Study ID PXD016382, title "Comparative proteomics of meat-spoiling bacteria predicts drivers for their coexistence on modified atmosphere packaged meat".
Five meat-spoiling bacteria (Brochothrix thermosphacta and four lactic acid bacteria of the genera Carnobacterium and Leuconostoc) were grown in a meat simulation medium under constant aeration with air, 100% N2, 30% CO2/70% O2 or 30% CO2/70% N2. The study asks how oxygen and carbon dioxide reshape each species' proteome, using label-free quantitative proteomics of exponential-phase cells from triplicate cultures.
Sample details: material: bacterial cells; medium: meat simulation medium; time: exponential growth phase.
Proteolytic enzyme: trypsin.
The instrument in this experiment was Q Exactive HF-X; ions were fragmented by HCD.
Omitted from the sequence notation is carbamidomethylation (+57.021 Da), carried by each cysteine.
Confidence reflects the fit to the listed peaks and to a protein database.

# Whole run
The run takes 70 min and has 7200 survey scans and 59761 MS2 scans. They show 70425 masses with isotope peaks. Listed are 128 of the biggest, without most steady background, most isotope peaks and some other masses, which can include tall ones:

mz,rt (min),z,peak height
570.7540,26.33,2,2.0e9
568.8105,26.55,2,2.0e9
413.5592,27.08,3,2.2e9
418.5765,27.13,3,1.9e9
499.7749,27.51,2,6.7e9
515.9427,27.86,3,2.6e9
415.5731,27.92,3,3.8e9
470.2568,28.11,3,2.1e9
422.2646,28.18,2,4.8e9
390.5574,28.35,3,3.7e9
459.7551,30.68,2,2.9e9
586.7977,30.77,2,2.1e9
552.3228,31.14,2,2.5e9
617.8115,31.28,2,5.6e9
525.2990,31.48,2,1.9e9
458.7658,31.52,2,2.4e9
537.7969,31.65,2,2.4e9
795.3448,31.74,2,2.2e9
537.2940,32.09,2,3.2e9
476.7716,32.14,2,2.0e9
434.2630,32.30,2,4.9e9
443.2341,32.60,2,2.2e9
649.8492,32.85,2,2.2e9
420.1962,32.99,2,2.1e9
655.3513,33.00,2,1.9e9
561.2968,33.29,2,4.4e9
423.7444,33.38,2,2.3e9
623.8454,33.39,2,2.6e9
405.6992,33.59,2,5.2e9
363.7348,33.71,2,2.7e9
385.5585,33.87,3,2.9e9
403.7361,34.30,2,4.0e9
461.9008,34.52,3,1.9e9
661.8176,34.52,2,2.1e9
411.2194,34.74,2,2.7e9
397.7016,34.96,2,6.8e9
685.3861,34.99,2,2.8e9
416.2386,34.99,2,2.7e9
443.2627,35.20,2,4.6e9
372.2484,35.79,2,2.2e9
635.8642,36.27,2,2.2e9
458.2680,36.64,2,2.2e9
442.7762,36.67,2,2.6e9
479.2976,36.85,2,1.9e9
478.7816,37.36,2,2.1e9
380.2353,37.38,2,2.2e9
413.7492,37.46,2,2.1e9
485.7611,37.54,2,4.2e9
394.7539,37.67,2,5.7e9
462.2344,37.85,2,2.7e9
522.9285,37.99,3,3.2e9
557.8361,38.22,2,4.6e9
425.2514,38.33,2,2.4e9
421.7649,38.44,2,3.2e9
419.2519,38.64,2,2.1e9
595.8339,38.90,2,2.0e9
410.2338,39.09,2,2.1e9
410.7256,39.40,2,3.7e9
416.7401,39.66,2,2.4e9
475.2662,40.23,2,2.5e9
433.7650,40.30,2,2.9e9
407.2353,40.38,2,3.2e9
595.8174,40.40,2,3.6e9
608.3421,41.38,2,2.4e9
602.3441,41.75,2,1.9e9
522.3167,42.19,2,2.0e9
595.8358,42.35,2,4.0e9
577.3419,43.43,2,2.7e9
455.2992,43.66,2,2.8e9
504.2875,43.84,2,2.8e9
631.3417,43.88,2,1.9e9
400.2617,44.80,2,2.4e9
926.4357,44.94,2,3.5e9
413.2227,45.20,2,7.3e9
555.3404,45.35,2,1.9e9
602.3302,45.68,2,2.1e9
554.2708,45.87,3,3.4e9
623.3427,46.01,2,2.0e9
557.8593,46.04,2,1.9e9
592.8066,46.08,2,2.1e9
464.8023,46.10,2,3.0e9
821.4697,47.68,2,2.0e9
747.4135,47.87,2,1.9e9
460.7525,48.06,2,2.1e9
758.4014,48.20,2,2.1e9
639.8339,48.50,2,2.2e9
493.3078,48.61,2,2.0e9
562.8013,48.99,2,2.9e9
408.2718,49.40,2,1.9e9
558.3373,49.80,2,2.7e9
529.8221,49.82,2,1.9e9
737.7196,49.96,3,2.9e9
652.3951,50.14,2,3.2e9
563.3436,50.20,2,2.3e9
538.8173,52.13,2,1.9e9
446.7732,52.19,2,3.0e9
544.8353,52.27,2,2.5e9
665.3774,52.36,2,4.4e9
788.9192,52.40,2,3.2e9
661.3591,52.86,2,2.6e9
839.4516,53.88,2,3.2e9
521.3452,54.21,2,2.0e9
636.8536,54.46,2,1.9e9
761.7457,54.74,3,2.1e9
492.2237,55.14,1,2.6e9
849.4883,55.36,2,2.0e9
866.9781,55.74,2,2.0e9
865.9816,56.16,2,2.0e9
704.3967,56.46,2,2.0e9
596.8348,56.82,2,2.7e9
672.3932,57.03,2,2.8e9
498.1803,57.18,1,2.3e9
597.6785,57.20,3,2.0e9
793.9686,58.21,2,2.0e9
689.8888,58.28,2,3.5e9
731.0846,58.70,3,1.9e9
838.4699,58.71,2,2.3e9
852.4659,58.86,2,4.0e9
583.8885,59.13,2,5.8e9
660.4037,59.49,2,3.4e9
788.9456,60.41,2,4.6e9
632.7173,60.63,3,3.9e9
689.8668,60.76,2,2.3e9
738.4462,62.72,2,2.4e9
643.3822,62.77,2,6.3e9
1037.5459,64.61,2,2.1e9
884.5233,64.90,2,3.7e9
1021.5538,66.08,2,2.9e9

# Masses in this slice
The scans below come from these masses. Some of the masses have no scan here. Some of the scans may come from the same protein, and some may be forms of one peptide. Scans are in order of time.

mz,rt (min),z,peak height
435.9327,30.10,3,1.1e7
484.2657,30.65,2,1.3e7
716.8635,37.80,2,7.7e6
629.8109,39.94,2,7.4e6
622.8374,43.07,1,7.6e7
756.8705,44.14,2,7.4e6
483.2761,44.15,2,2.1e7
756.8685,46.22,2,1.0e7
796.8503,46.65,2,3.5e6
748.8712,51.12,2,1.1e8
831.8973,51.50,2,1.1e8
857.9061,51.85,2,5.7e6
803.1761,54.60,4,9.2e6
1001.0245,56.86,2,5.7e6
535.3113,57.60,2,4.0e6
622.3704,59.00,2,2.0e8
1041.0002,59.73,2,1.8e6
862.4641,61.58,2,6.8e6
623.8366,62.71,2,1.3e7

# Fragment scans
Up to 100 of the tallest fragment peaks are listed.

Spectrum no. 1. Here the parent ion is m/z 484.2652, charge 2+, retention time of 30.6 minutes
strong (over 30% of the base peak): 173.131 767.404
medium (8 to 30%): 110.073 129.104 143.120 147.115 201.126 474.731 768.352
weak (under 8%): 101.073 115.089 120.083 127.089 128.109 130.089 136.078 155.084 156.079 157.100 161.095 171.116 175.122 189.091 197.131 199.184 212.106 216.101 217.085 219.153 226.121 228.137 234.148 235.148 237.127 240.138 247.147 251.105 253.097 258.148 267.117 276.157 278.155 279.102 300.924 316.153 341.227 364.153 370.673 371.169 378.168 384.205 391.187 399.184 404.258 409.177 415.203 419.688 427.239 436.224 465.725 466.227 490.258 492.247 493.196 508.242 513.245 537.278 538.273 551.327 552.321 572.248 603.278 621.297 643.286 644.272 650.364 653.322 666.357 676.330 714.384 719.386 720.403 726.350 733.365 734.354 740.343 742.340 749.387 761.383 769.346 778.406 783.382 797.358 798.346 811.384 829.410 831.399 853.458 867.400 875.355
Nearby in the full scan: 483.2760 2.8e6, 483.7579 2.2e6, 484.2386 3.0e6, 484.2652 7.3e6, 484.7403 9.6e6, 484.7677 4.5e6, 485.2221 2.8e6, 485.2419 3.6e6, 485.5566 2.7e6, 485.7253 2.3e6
Call: SITDFKEK, firm
Protein: 4-hydroxy-tetrahydrodipicolinate synthase (dapA, A0A2X0RXX7)
Fragment matches: 120.083 (Imm-F) | 129.104 (y1-H2O) | 130.089 (y1-NH3) | 147.115 (y1) | 173.131 (a2) | 189.091 (int(TD-CO)) | 201.126 (b2) | 217.085 (int(TD)) | 258.148 (y2-H2O) | 276.157 (y2) | 364.153 (int(TDF)) | 384.205 (y6^2) | 404.258 (y3) | 551.327 (y4) | 666.357 (y5) | 749.387 (y6-H2O) | 767.404 (y6)
Another precursor seems to contribute: GIGPAYM[Oxidation]DK, charge 2, m/z 484.24; its peaks: 171.116 (b2) | 228.137 (b3) | 572.248 (y4) | 643.286 (y5) | 740.343 (y6) | 797.358 (y7)

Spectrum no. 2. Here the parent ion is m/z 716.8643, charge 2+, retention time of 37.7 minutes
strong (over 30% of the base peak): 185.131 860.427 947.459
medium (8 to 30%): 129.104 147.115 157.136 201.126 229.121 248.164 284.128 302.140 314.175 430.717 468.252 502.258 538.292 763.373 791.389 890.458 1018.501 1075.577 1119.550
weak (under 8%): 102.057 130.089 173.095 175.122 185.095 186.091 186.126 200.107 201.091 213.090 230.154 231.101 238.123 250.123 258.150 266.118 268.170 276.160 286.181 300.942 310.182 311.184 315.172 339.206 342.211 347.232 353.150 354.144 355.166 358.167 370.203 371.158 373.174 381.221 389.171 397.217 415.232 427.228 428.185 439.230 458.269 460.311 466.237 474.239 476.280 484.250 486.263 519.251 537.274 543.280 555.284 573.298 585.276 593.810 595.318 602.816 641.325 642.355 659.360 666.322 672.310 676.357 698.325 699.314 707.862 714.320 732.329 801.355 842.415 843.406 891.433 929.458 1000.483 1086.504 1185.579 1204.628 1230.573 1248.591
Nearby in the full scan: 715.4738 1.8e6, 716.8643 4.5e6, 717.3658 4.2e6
Call: LAETASPPFNEEK, firm
Protein: Peptidase M20 (CNY62_03945, A0A1D2LUS9)
Fragment matches: 102.057 (Imm-E) | 129.104 (y1-H2O) | 130.089 (y1-NH3) | 147.115 (y1) | 157.136 (a2) | 173.095 (int(TA)) | 185.095 (int(SP)) | 185.131 (b2) | 201.091 (int(AE)) | 213.090 (int(ET-H2O)) | 231.101 (int(ET)) | 258.150 (y2-H2O) | 276.160 (y2) | 284.128 (int(AET-H2O)) | 286.181 (a3) | 302.140 (int(AET)) | 314.175 (b3) | 389.171 (int(ETAS)) | 397.217 (b4-H2O) | 430.717 (y7^2) | 458.269 (a5) | 468.252 (b5-H2O) | 474.239 (y8^2) | 486.263 (b5) | 519.251 (y4) | 555.284 (b6-H2O) | 573.298 (b6) | 585.276 (int(PPFNE)) | 666.322 (y5) | 707.862 (parent-H2O^2) | 714.320 (int(PPFNEE)) | 763.373 (y6) | 842.415 (y7-H2O) | 843.406 (y7-NH3) | 860.427 (y7) | 929.458 (y8-H2O) | 947.459 (y8) | 1000.483 (y9-H2O) | 1018.501 (y9) | 1119.550 (y10) | 1230.573 (y11-H2O) | 1248.591 (y11)
Another precursor seems to contribute: DLEGKVDAEEVTK, charge 2, m/z 716.87; its peaks: 229.121 (b2) | 248.164 (y2) | 347.232 (y3) | 358.167 (b3) | 476.280 (y4) | 642.355 (b6) | 676.357 (y6) | 791.389 (y7) | 890.458 (y8) | 1075.577 (y10) | 1185.579 (b11) | 1204.628 (y11)

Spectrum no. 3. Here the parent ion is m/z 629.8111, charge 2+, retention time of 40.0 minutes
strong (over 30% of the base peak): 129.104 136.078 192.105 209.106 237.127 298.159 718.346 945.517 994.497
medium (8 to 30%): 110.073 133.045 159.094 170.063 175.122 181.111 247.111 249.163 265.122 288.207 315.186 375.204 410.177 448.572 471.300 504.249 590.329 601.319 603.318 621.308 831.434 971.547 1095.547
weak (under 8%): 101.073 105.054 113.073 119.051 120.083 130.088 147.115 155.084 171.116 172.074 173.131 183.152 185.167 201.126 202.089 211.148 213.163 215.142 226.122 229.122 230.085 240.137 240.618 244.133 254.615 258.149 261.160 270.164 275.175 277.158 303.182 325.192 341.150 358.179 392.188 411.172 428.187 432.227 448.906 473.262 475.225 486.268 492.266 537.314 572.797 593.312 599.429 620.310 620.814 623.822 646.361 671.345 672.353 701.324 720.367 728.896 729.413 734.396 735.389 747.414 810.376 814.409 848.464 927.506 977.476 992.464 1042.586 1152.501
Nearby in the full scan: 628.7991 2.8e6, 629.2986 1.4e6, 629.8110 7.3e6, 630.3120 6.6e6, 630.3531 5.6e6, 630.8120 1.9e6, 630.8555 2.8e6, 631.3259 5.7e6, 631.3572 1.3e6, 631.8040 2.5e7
Call: YTYLDVENNK, firm
Protein: Uncharacterized protein (CNY62_09890, A0A291KI06)
Fragment matches: 129.104 (y1-H2O) | 130.088 (y1-NH3) | 136.078 (Imm-Y) | 147.115 (y1) | 237.127 (a2) | 244.133 (y2-NH3) | 247.111 (b2-H2O) | 261.160 (y2) | 265.122 (b2) | 358.179 (y3-NH3) | 375.204 (y3) | 392.188 (int(YLD)) | 410.177 (b3-H2O) | 428.187 (b3) | 504.249 (y4) | 603.318 (y5) | 701.324 (y6-NH3) | 718.346 (y6) | 814.409 (y7-NH3) | 831.434 (y7) | 977.476 (y8-NH3) | 994.497 (y8) | 1095.547 (y9)

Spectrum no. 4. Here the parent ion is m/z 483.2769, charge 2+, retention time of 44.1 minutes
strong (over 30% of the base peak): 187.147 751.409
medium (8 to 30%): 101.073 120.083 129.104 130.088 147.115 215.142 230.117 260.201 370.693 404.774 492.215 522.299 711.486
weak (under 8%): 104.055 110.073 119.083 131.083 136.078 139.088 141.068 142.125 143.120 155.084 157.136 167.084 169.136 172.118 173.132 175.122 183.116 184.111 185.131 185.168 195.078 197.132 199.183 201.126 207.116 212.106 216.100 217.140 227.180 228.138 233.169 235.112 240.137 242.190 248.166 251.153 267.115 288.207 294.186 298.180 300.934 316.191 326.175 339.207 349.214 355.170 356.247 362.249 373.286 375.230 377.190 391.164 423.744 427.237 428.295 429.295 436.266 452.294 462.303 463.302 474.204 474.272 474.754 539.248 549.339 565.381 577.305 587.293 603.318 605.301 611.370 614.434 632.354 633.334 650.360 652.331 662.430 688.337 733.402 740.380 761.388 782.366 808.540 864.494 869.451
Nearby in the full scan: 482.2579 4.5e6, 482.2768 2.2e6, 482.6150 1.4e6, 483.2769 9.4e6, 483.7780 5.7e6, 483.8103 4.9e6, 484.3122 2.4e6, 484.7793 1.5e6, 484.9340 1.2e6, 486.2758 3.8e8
Call: TLTQFDIK, firm
Protein: Peptidase M20 (CNY62_03945, A0A1D2LUS9)
Fragment matches: 101.073 (Imm-Q) | 120.083 (Imm-F) | 129.104 (y1-H2O) | 130.088 (y1-NH3) | 147.115 (y1) | 187.147 (a2) | 197.132 (b2-H2O) | 212.106 (int(TQ-H2O)) | 215.142 (b2) | 230.117 (int(TQ)) | 242.190 (y2-H2O) | 260.201 (y2) | 298.180 (b3-H2O) | 316.191 (b3) | 375.230 (y3) | 377.190 (int(TQF)) | 391.164 (int(QFD)) | 423.744 (y7-H2O^2) | 474.272 (parent-H2O^2) | 492.215 (int(TQFD)) | 522.299 (y4) | 632.354 (y5-H2O) | 633.334 (y5-NH3) | 650.360 (y5) | 688.337 (b6-H2O) | 733.402 (y6-H2O) | 751.409 (y6) | 864.494 (y7)

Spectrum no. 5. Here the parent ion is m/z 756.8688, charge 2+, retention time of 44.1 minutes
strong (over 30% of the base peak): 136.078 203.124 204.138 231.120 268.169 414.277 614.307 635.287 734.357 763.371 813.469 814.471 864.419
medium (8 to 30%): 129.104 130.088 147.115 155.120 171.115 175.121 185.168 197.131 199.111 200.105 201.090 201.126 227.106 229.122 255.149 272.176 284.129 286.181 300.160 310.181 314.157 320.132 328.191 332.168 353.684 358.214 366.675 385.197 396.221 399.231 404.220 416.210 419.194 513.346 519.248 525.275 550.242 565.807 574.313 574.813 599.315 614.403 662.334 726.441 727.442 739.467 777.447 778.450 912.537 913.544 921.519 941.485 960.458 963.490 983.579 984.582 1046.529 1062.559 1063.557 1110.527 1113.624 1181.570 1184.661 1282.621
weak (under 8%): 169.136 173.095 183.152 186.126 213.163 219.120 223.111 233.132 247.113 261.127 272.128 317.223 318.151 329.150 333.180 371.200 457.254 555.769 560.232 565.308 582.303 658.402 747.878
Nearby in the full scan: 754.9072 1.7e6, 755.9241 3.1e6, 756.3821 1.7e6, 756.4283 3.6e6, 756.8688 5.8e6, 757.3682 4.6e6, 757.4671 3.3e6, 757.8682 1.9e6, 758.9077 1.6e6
Call: VMTAM[Oxidation]VTPFDAEGK, firm
Protein: 4-hydroxy-tetrahydrodipicolinate synthase (dapA, A0A2X0RXX7)
Fragment matches: 129.104 (y1-H2O) | 130.088 (y1-NH3) | 147.115 (y1) | 186.126 (y2-H2O) | 203.124 (a2) | 204.138 (y2) | 231.120 (b2) | 314.157 (b3-H2O) | 318.151 (int(AM[Oxidation]V)) | 320.132 (int(TAM[Oxidation])) | 332.168 (b3) | 333.180 (y3) | 385.197 (b4-H2O) | 404.220 (y4) | 519.248 (y5) | 550.242 (b5) | 555.769 (y10^2) | 763.371 (y7) | 864.419 (y8) | 963.490 (y9) | 1046.529 (y10-CH4SO) | 1110.527 (y10) | 1181.570 (y11) | 1282.621 (y12)
Another precursor seems to contribute: EVVAEAVSPAAAAAVR, charge 2, m/z 755.93; its peaks: 175.121 (y1) | 229.122 (b2) | 328.191 (b3) | 399.231 (b4) | 599.315 (b6) | 726.441 (y8) | 813.469 (y9) | 912.537 (y10) | 983.579 (y11)

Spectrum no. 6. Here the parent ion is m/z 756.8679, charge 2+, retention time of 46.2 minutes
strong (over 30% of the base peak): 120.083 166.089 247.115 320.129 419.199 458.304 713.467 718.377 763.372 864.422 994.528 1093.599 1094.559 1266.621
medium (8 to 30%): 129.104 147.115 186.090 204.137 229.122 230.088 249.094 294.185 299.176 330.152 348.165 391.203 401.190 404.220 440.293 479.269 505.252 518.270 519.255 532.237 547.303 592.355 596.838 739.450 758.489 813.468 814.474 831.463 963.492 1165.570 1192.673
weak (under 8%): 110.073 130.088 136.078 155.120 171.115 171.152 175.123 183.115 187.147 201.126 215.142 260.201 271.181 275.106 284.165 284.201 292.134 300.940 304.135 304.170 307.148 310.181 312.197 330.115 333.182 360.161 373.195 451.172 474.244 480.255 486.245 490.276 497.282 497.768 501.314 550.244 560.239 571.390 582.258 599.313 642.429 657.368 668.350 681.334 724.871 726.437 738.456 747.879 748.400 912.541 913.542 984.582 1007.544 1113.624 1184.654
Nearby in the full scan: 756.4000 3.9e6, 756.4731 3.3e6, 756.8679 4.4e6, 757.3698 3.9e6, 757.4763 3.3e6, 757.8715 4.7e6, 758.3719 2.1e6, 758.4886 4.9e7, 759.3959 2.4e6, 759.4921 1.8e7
Same precursor as scan 5, but 2 min later. A modification may sit on another residue here, which would move the fragments between the two sites. The peaks in common include that scan's b5, y1, y2, y3, y4, y7, y8 and y9.
Call: VM[Oxidation]TAMVTPFDAEGK, firm
Protein: 4-hydroxy-tetrahydrodipicolinate synthase (dapA, A0A2X0RXX7)
Fragment matches: 120.083 (Imm-F) | 129.104 (y1-H2O) | 130.088 (y1-NH3) | 147.115 (y1) | 183.115 (b2-CH4SO) | 204.137 (y2) | 247.115 (b2) | 284.165 (b3-CH4SO) | 304.135 (int(TAM)) | 330.152 (b3-H2O) | 333.182 (y3) | 348.165 (b3) | 360.161 (int(PFD)) | 391.203 (a4) | 401.190 (b4-H2O) | 404.220 (y4) | 419.199 (b4) | 451.172 (int(M[Oxidation]TAM)) | 486.245 (b5-CH4SO) | 532.237 (b5-H2O) | 550.244 (b5) | 560.239 (int(PFDAE)) | 724.871 (parent-CH4SO^2) | 763.372 (y7) | 864.422 (y8) | 963.492 (y9) | 1165.570 (y11) | 1266.621 (y12)
Another precursor seems to contribute: DGFVVYIGRPTCK, charge 2, m/z 756.40; its peaks: 307.148 (y2) | 320.129 (b3) | 505.252 (y4) | 518.270 (b5) | 681.334 (b6) | 718.377 (y6) | 831.463 (y7) | 994.528 (y8) | 1007.544 (b9) | 1093.599 (y9) | 1192.673 (y10)

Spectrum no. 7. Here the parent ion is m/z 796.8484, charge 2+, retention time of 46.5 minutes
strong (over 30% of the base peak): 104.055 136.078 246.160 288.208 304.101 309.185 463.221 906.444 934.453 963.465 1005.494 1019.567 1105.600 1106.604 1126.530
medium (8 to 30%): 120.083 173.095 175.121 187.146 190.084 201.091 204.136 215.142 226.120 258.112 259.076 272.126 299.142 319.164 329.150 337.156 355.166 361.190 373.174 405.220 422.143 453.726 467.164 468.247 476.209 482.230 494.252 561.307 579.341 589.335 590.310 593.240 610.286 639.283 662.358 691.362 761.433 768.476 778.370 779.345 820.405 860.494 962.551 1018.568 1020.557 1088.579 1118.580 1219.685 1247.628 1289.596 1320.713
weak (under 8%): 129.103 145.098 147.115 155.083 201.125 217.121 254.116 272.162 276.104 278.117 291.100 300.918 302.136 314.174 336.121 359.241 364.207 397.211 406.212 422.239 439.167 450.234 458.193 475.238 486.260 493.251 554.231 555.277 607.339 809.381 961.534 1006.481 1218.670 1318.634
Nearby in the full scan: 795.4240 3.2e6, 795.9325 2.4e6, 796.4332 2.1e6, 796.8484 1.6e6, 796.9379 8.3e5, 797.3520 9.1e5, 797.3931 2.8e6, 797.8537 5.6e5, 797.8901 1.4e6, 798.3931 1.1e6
Call: DGMYYGPGIYDDAR, firm
Protein: Peptidase M20 (CNY62_03945, A0A1D2LUS9)
Fragment matches: 104.055 (Imm-M) | 136.078 (Imm-Y) | 175.121 (y1) | 246.160 (y2) | 276.104 (a3) | 304.101 (b3) | 361.190 (y3) | 439.167 (a4) | 453.726 (y8^2) | 467.164 (b4) | 639.283 (y5) | 809.381 (y7) | 906.444 (y8) | 963.465 (y9) | 1126.530 (y10) | 1289.596 (y11)
Another precursor seems to contribute: SSTAELANETCAAIR, charge 2, m/z 797.39; its peaks: 288.208 (y2) | 476.209 (b5) | 691.362 (y6) | 820.405 (y7) | 934.453 (y8) | 1005.494 (y9) | 1118.580 (y10) | 1247.628 (y11)

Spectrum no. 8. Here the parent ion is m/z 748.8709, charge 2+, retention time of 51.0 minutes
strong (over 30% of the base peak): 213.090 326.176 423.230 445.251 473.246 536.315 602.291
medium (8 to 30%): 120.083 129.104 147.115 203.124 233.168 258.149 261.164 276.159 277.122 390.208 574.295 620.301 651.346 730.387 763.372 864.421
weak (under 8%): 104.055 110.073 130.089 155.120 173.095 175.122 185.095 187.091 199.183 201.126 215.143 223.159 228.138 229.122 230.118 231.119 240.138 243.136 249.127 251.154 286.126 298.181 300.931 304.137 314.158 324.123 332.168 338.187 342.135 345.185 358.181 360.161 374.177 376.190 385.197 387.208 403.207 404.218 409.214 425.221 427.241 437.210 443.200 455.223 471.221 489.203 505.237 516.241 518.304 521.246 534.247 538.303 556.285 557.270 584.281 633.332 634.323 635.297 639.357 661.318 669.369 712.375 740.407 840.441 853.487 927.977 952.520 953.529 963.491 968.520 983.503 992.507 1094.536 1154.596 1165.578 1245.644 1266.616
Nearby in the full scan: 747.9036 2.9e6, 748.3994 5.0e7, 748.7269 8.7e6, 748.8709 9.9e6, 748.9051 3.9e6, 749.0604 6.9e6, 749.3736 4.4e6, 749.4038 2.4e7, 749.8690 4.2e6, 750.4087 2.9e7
Compared with scan 6, this peptide measures about 15.99 Da lighter. Shared peaks include that scan's y1, y4, y7, y8, y9, y11 and y12. Shifted by that mass: that scan's b2 to 231.119, b3 to 332.168, b4 to 403.207, b5 to 534.247.
Call: VMTAMVTPFDAEGK, good
Protein: 4-hydroxy-tetrahydrodipicolinate synthase (dapA, A0A2X0RXX7)
Fragment matches: 104.055 (Imm-M) | 120.083 (Imm-F) | 129.104 (y1-H2O) | 130.089 (y1-NH3) | 147.115 (y1) | 203.124 (a2) | 231.119 (b2) | 314.158 (b3-H2O) | 332.168 (b3) | 385.197 (b4-H2O) | 403.207 (b4) | 404.218 (y4) | 473.246 (y9-H2O^2) | 516.241 (b5-H2O) | 534.247 (b5) | 763.372 (y7) | 864.421 (y8) | 963.491 (y9) | 1094.536 (y10) | 1165.578 (y11) | 1266.616 (y12)

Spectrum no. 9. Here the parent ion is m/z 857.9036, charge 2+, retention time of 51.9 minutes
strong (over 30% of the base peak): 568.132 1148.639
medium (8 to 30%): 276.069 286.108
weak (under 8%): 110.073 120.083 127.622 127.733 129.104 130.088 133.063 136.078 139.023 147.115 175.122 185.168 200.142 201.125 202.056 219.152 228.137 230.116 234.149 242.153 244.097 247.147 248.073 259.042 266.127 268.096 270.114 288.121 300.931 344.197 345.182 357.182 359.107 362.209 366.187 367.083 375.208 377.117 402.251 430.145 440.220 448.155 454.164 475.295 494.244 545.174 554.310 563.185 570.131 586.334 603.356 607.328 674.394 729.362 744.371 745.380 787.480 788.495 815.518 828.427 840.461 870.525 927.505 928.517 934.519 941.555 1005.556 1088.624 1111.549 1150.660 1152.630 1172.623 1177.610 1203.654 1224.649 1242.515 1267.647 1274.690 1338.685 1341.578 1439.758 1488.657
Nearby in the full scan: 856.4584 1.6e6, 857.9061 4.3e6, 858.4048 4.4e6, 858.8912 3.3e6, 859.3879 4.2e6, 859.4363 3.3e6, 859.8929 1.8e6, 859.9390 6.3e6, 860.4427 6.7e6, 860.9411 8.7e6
Call: DCTADFAM[Oxidation]LAQLQSK, firm
Protein: 4-hydroxy-tetrahydrodipicolinate synthase (dapA, A0A2X0RXX7)
Fragment matches: 120.083 (Imm-F) | 129.104 (y1-H2O) | 130.088 (y1-NH3) | 147.115 (y1) | 234.149 (y2) | 248.073 (a2) | 270.114 (int(TAD-H2O)) | 276.069 (b2) | 288.121 (int(TAD)) | 344.197 (y3-H2O) | 345.182 (y3-NH3) | 359.107 (b3-H2O) | 362.209 (y3) | 377.117 (b3) | 430.145 (b4-H2O) | 448.155 (b4) | 475.295 (y4) | 545.174 (b5-H2O) | 563.185 (b5) | 586.334 (y5-NH3) | 603.356 (y5) | 674.394 (y6) | 787.480 (y7) | 934.519 (y8) | 941.555 (y9-CH4SO) | 1005.556 (y9) | 1088.624 (y10-CH4SO) | 1152.630 (y10) | 1203.654 (y11-CH4SO) | 1267.647 (y11) | 1274.690 (y12-CH4SO) | 1338.685 (y12)

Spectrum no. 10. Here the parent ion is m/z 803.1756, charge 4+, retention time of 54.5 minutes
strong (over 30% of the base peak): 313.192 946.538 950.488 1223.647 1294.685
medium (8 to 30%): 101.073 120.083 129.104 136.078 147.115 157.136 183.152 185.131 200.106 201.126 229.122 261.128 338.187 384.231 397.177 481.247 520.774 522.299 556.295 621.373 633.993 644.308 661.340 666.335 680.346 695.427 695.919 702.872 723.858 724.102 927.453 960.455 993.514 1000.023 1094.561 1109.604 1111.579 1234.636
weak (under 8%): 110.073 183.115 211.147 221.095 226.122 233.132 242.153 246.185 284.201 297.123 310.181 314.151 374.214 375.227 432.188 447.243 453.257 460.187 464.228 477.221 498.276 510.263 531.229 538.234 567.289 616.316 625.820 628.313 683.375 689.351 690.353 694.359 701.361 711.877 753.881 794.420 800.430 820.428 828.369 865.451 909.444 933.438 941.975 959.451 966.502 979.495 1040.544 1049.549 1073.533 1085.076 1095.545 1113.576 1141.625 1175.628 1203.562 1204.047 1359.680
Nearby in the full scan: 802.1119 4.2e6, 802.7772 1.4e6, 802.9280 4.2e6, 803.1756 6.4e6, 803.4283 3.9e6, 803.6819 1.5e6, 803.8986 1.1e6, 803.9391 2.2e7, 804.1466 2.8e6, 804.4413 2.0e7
Call: EVADLGADGVLAVVPYYNKPSQAGIYAHYK isolated at M+1, fair / EVAN[Deamidated]LGADGVLAVVPYYNKPSQAGIYAHYK isolated at M+1, speculative
Fragment matches (best match): 101.073 (Imm-Q) | 110.073 (Imm-H) | 129.104 (y1-H2O) | 136.078 (Imm-Y) | 147.115 (y1) | 201.126 (a2) | 229.122 (b2) | 242.153 (int(LGA)) | 284.201 (int(VLA)) | 310.181 (y2) | 313.192 (int(KPS)) | 397.177 (b4-H2O) | 447.243 (y3) | 510.263 (b5-H2O) | 538.234 (int(PYYN)) | 567.289 (b6-H2O) | 633.993 (y16^3) | 666.335 (int(PYYNK)) | 820.428 (y14^2) | 909.444 (b10-H2O) | 927.453 (b10) | 941.975 (y16-NH3^2) | 950.488 (y16^2) | 1000.023 (y17^2) | 1040.544 (b11) | 1049.549 (y18^2) | 1085.076 (y19^2) | 1111.579 (b12) | 1141.625 (y20^2) | 1234.636 (y11)

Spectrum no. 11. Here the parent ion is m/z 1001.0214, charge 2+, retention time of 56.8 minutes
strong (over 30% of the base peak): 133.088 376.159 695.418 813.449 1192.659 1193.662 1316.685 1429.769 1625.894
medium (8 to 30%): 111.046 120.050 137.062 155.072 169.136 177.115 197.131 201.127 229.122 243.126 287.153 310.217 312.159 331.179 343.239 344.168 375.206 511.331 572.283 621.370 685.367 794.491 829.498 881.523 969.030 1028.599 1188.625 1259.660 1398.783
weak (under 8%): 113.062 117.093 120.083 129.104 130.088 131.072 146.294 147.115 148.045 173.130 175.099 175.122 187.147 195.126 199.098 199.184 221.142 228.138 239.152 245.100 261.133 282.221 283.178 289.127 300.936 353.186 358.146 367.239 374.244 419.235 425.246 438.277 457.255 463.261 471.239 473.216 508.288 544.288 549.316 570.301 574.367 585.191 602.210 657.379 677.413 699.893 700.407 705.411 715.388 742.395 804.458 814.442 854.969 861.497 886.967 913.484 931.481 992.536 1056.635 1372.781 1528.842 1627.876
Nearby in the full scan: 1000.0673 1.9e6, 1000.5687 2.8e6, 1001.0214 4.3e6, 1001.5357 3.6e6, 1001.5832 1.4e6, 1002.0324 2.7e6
Call: DLM[Oxidation]PVIGACFSVPSPAPVK, good
Protein: 4-hydroxy-tetrahydrodipicolinate synthase (dapA, A0A2X0RXX7)
Fragment matches: 120.083 (Imm-F) | 129.104 (y1-H2O) | 130.088 (y1-NH3) | 147.115 (y1) | 169.136 (int(PV-CO)) | 197.131 (int(PV)) | 201.127 (a2) | 229.122 (b2) | 245.100 (int(M[Oxidation]P)) | 310.217 (int(PVI)) | 312.159 (b3-CH4SO) | 343.239 (y3) | 344.168 (int(M[Oxidation]PV)) | 353.186 (int(PSPA)) | 358.146 (b3-H2O) | 367.239 (int(PVIG)) | 376.159 (b3) | 438.277 (int(PVIGA)) | 457.255 (int(LM[Oxidation]PV)) | 473.216 (b4) | 508.288 (b5-CH4SO) | 511.331 (y5) | 544.288 (a5) | 572.283 (b5) | 621.370 (b6-CH4SO) | 677.413 (y7-H2O) | 685.367 (b6) | 695.418 (y7) | 715.388 (y14^2) | 742.395 (b7) | 794.491 (y8) | 813.449 (y16^2) | 854.969 (y17-CH4SO^2) | 881.523 (y9) | 886.967 (y17^2) | 969.030 (parent-CH4SO^2) | 1028.599 (y10) | 1188.625 (y11) | 1259.660 (y12) | 1316.685 (y13) | 1429.769 (y14) | 1528.842 (y15) | 1625.894 (y16)

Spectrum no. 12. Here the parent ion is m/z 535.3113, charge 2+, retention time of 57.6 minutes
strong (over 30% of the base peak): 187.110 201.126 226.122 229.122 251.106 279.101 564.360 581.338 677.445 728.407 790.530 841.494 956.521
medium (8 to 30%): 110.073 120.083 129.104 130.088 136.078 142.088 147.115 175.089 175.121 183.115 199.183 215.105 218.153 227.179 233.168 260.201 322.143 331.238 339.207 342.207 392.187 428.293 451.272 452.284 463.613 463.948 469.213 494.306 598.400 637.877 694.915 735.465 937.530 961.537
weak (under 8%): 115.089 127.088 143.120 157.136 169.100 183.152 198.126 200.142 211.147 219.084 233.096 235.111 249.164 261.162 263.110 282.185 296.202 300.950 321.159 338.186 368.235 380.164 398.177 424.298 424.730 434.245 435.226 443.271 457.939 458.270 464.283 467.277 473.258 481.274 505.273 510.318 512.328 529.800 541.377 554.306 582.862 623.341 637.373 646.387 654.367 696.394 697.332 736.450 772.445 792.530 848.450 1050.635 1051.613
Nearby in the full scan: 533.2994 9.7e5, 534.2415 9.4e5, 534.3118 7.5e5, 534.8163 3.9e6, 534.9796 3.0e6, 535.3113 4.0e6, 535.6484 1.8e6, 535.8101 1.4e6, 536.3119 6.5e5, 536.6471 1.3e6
Call: LDLFSYAIK, good
Protein: 4-hydroxy-tetrahydrodipicolinate synthase (dapA, A0A2X0RXX7)
Fragment matches: 120.083 (Imm-F) | 129.104 (y1-H2O) | 130.088 (y1-NH3) | 136.078 (Imm-Y) | 147.115 (y1) | 201.126 (a2) | 229.122 (b2) | 260.201 (y2) | 322.143 (int(SYA)) | 331.238 (y3) | 342.207 (b3) | 380.164 (int(FSY-H2O)) | 398.177 (int(FSY)) | 469.213 (int(FSYA)) | 494.306 (y4) | 581.338 (y5) | 728.407 (y6) | 841.494 (y7) | 956.521 (y8)
Another precursor seems to contribute: DYLLIIYR, charge 2, m/z 534.82; its peaks: 175.121 (y1) | 279.101 (b2) | 338.186 (y2) | 392.187 (b3) | 451.272 (y3) | 505.273 (b4) | 564.360 (y4) | 677.445 (y5) | 790.530 (y6)

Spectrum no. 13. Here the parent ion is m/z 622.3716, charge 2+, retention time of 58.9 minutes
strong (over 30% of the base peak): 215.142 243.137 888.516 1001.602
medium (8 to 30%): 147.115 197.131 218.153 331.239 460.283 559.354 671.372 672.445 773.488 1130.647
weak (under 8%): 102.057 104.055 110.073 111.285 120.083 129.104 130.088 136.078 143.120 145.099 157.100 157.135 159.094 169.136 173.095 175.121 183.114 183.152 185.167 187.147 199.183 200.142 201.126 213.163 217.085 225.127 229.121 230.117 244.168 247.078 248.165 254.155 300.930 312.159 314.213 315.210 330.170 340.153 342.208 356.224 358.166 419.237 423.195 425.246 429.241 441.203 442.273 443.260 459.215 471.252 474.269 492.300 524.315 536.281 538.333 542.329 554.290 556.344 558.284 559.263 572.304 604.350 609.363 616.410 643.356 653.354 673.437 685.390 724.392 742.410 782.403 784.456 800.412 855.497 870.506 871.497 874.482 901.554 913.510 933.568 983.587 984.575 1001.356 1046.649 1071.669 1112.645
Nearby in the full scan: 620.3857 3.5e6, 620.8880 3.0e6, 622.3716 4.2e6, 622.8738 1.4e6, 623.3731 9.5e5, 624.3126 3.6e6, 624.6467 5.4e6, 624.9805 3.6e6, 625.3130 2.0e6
Call: IELDTLVELAK, firm
Protein: 4-hydroxy-tetrahydrodipicolinate synthase (dapA, A0A2X0RXX7)
Fragment matches: 102.057 (Imm-E) | 129.104 (y1-H2O) | 130.088 (y1-NH3) | 147.115 (y1) | 185.167 (int(LV-CO)) | 200.142 (y2-H2O) | 201.126 (y2-NH3) | 213.163 (int(LV)) | 215.142 (a2) | 217.085 (int(DT)) | 218.153 (y2) | 225.127 (b2-H2O) | 229.121 (int(LD)) | 243.137 (b2) | 312.159 (int(LDT-H2O)) | 314.213 (y3-NH3) | 330.170 (int(LDT)) | 331.239 (y3) | 340.153 (int(ELD-H2O)) | 342.208 (int(LVE)) | 356.224 (b3) | 358.166 (int(ELD)) | 429.241 (int(DTLV)) | 442.273 (y4-H2O) | 443.260 (y4-NH3) | 459.215 (int(ELDT)) | 460.283 (y4) | 471.252 (b4) | 492.300 (y9-H2O^2) | 542.329 (y5-NH3) | 554.290 (b5-H2O) | 559.354 (y5) | 572.304 (b5) | 672.445 (y6) | 685.390 (b6) | 773.488 (y7) | 784.456 (b7) | 870.506 (y8-H2O) | 871.497 (y8-NH3) | 888.516 (y8) | 983.587 (y9-H2O) | 984.575 (y9-NH3) | 1001.602 (y9) | 1112.645 (y10-H2O) | 1130.647 (y10)

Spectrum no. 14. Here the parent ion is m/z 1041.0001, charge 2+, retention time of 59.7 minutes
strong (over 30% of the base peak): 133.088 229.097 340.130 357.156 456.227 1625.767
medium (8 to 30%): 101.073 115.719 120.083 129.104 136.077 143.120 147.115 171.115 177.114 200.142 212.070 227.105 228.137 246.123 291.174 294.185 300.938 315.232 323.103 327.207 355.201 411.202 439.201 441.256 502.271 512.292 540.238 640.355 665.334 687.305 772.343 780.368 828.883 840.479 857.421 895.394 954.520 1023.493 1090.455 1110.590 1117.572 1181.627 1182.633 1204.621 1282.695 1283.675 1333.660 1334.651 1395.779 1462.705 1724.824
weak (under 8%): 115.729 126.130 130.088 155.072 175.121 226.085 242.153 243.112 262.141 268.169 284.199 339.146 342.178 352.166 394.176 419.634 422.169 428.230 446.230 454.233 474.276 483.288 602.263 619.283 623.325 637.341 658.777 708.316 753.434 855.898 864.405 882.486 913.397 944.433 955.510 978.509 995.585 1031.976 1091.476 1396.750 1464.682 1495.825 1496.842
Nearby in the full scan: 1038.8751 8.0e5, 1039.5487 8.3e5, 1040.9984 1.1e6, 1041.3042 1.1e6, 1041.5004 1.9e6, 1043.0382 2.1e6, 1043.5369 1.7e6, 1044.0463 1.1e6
Call: NNQVYEESYNSLQAFFK, firm
Protein: Uncharacterized protein (CNY62_09890, A0A291KI06)
Fragment matches: 101.073 (Imm-Q) | 120.083 (Imm-F) | 129.104 (y1-H2O) | 130.088 (y1-NH3) | 136.077 (Imm-Y) | 147.115 (y1) | 200.142 (int(QV-CO)) | 212.070 (b2-NH3) | 228.137 (int(QV)) | 229.097 (b2) | 242.153 (int(LQ)) | 243.112 (int(NQ)) | 294.185 (y2) | 339.146 (b3-H2O) | 340.130 (b3-NH3) | 357.156 (b3) | 428.230 (a4) | 439.201 (b4-NH3) | 441.256 (y3) | 456.227 (b4) | 512.292 (y4) | 602.263 (b5-NH3) | 623.325 (y5-NH3) | 640.355 (y5) | 753.434 (y6) | 840.479 (y7) | 954.520 (y8) | 1117.572 (y9) | 1204.621 (y10) | 1333.660 (y11) | 1462.705 (y12) | 1625.767 (y13) | 1724.824 (y14)

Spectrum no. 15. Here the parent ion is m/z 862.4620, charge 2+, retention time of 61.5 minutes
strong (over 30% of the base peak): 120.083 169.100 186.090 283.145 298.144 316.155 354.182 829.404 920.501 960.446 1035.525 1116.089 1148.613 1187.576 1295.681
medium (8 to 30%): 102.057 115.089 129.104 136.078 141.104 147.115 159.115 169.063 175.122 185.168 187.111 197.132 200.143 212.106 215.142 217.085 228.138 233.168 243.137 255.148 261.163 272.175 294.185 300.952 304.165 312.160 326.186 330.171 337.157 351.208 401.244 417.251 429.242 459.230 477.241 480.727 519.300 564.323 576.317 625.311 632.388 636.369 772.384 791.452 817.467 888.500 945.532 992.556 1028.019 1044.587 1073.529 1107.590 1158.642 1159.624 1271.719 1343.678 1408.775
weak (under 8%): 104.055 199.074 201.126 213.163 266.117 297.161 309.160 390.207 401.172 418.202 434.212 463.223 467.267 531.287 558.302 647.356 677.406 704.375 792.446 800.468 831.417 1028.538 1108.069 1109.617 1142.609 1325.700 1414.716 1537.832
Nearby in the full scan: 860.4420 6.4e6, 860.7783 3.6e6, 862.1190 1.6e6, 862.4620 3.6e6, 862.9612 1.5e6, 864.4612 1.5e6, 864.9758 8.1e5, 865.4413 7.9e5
Call: VSEIFLDENIFLER, firm
Protein: Uncharacterized protein (CNY62_09890, A0A291KI06)
Fragment matches: 102.057 (Imm-E) | 120.083 (Imm-F) | 159.115 (a2) | 169.100 (b2-H2O) | 175.122 (y1) | 187.111 (b2) | 298.144 (b3-H2O) | 304.165 (y2) | 312.160 (int(SEI-H2O)) | 316.155 (b3) | 330.171 (int(SEI)) | 390.207 (int(EIF)) | 401.244 (a4) | 417.251 (y3) | 429.242 (b4) | 477.241 (int(SEIF)) | 558.302 (b5-H2O) | 564.323 (y4) | 677.406 (y5) | 791.452 (y6) | 920.501 (y7) | 1035.525 (y8) | 1148.613 (y9) | 1295.681 (y10) | 1408.775 (y11)

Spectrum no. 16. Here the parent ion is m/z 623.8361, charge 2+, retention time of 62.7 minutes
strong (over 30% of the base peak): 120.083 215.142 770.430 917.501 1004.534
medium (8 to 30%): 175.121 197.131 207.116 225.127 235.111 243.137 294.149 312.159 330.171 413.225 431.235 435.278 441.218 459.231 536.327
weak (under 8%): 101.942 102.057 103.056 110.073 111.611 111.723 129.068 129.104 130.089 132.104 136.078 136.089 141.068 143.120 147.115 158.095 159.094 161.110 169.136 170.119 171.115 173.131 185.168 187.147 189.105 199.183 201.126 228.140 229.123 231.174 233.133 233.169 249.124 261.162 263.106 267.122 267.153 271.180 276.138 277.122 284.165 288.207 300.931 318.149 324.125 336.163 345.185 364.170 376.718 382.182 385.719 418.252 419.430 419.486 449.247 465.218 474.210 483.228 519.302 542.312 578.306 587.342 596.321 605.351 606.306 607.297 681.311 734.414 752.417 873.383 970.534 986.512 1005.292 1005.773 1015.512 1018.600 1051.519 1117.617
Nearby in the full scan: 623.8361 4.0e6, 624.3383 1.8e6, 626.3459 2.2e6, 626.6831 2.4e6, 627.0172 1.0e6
Call: ELSFFSTFIR, firm
Protein: Uncharacterized protein (CNY62_09890, A0A291KI06)
Fragment matches: 102.057 (a1) | 120.083 (Imm-F) | 158.095 (y1-NH3) | 173.131 (int(LS-CO)) | 175.121 (y1) | 201.126 (int(LS)) | 207.116 (int(SF-CO)) | 215.142 (a2) | 225.127 (b2-H2O) | 233.169 (int(FI-CO)) | 235.111 (int(SF)) | 243.137 (b2) | 249.124 (int(TF)) | 261.162 (int(FI)) | 271.180 (y2-NH3) | 288.207 (y2) | 312.159 (b3-H2O) | 330.171 (b3) | 364.170 (int(SFF-H2O)) | 382.182 (int(SFF)) | 385.719 (y6^2) | 418.252 (y3-NH3) | 435.278 (y3) | 449.247 (int(STFI)) | 459.231 (b4-H2O) | 483.228 (int(FFST)) | 519.302 (y4-NH3) | 536.327 (y4) | 605.351 (y5-H2O) | 606.306 (b5-H2O) | 752.417 (y6-H2O) | 770.430 (y6) | 917.501 (y7) | 1004.534 (y8) | 1117.617 (y9)

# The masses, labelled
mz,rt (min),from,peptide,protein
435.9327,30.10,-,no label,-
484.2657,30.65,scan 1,SITDFKEK,dapA
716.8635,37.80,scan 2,LAETASPPFNEEK,Peptidase M20 (A0A1D2LUS9)
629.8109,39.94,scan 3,YTYLDVENNK,Uncharacterized protein (A0A291KI06)
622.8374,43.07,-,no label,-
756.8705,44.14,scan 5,VMTAM[Oxidation]VTPFDAEGK,dapA
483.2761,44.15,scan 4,TLTQFDIK,Peptidase M20 (A0A1D2LUS9)
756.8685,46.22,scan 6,VM[Oxidation]TAMVTPFDAEGK,dapA
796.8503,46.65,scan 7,DGMYYGPGIYDDAR,Peptidase M20 (A0A1D2LUS9)
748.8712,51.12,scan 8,VMTAMVTPFDAEGK,dapA
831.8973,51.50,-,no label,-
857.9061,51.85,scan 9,DCTADFAM[Oxidation]LAQLQSK,dapA
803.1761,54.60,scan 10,EVADLGADGVLAVVPYYNKPSQAGIYAHYK isolated at M+1 (uncertain),-
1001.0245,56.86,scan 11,DLM[Oxidation]PVIGACFSVPSPAPVK,dapA
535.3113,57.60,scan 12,LDLFSYAIK,dapA
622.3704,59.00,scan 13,IELDTLVELAK,dapA
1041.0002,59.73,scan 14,NNQVYEESYNSLQAFFK,Uncharacterized protein (A0A291KI06)
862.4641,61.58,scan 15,VSEIFLDENIFLER,Uncharacterized protein (A0A291KI06)
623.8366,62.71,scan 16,ELSFFSTFIR,Uncharacterized protein (A0A291KI06)

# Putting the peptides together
- Scans 1, 5, 6, 8, 9, 11, 12 and 13: 6 peptides of 4-hydroxy-tetrahydrodipicolinate synthase (dapA, A0A2X0RXX7). These scans cover residues 6-19, 58-66, 144-154, 163-177, 236-254 and 285-292 of its 294 residues.
- Scans 2, 4 and 7: 3 peptides of Peptidase M20 (CNY62_03945, A0A1D2LUS9). These scans cover residues 44-56, 118-131 and 142-149 of its 422 residues.
- Scans 3, 14, 15 and 16: 4 peptides of Uncharacterized protein (CNY62_09890, A0A291KI06). These scans cover residues 8-21, 221-237, 242-251 and 316-325 of its 390 residues.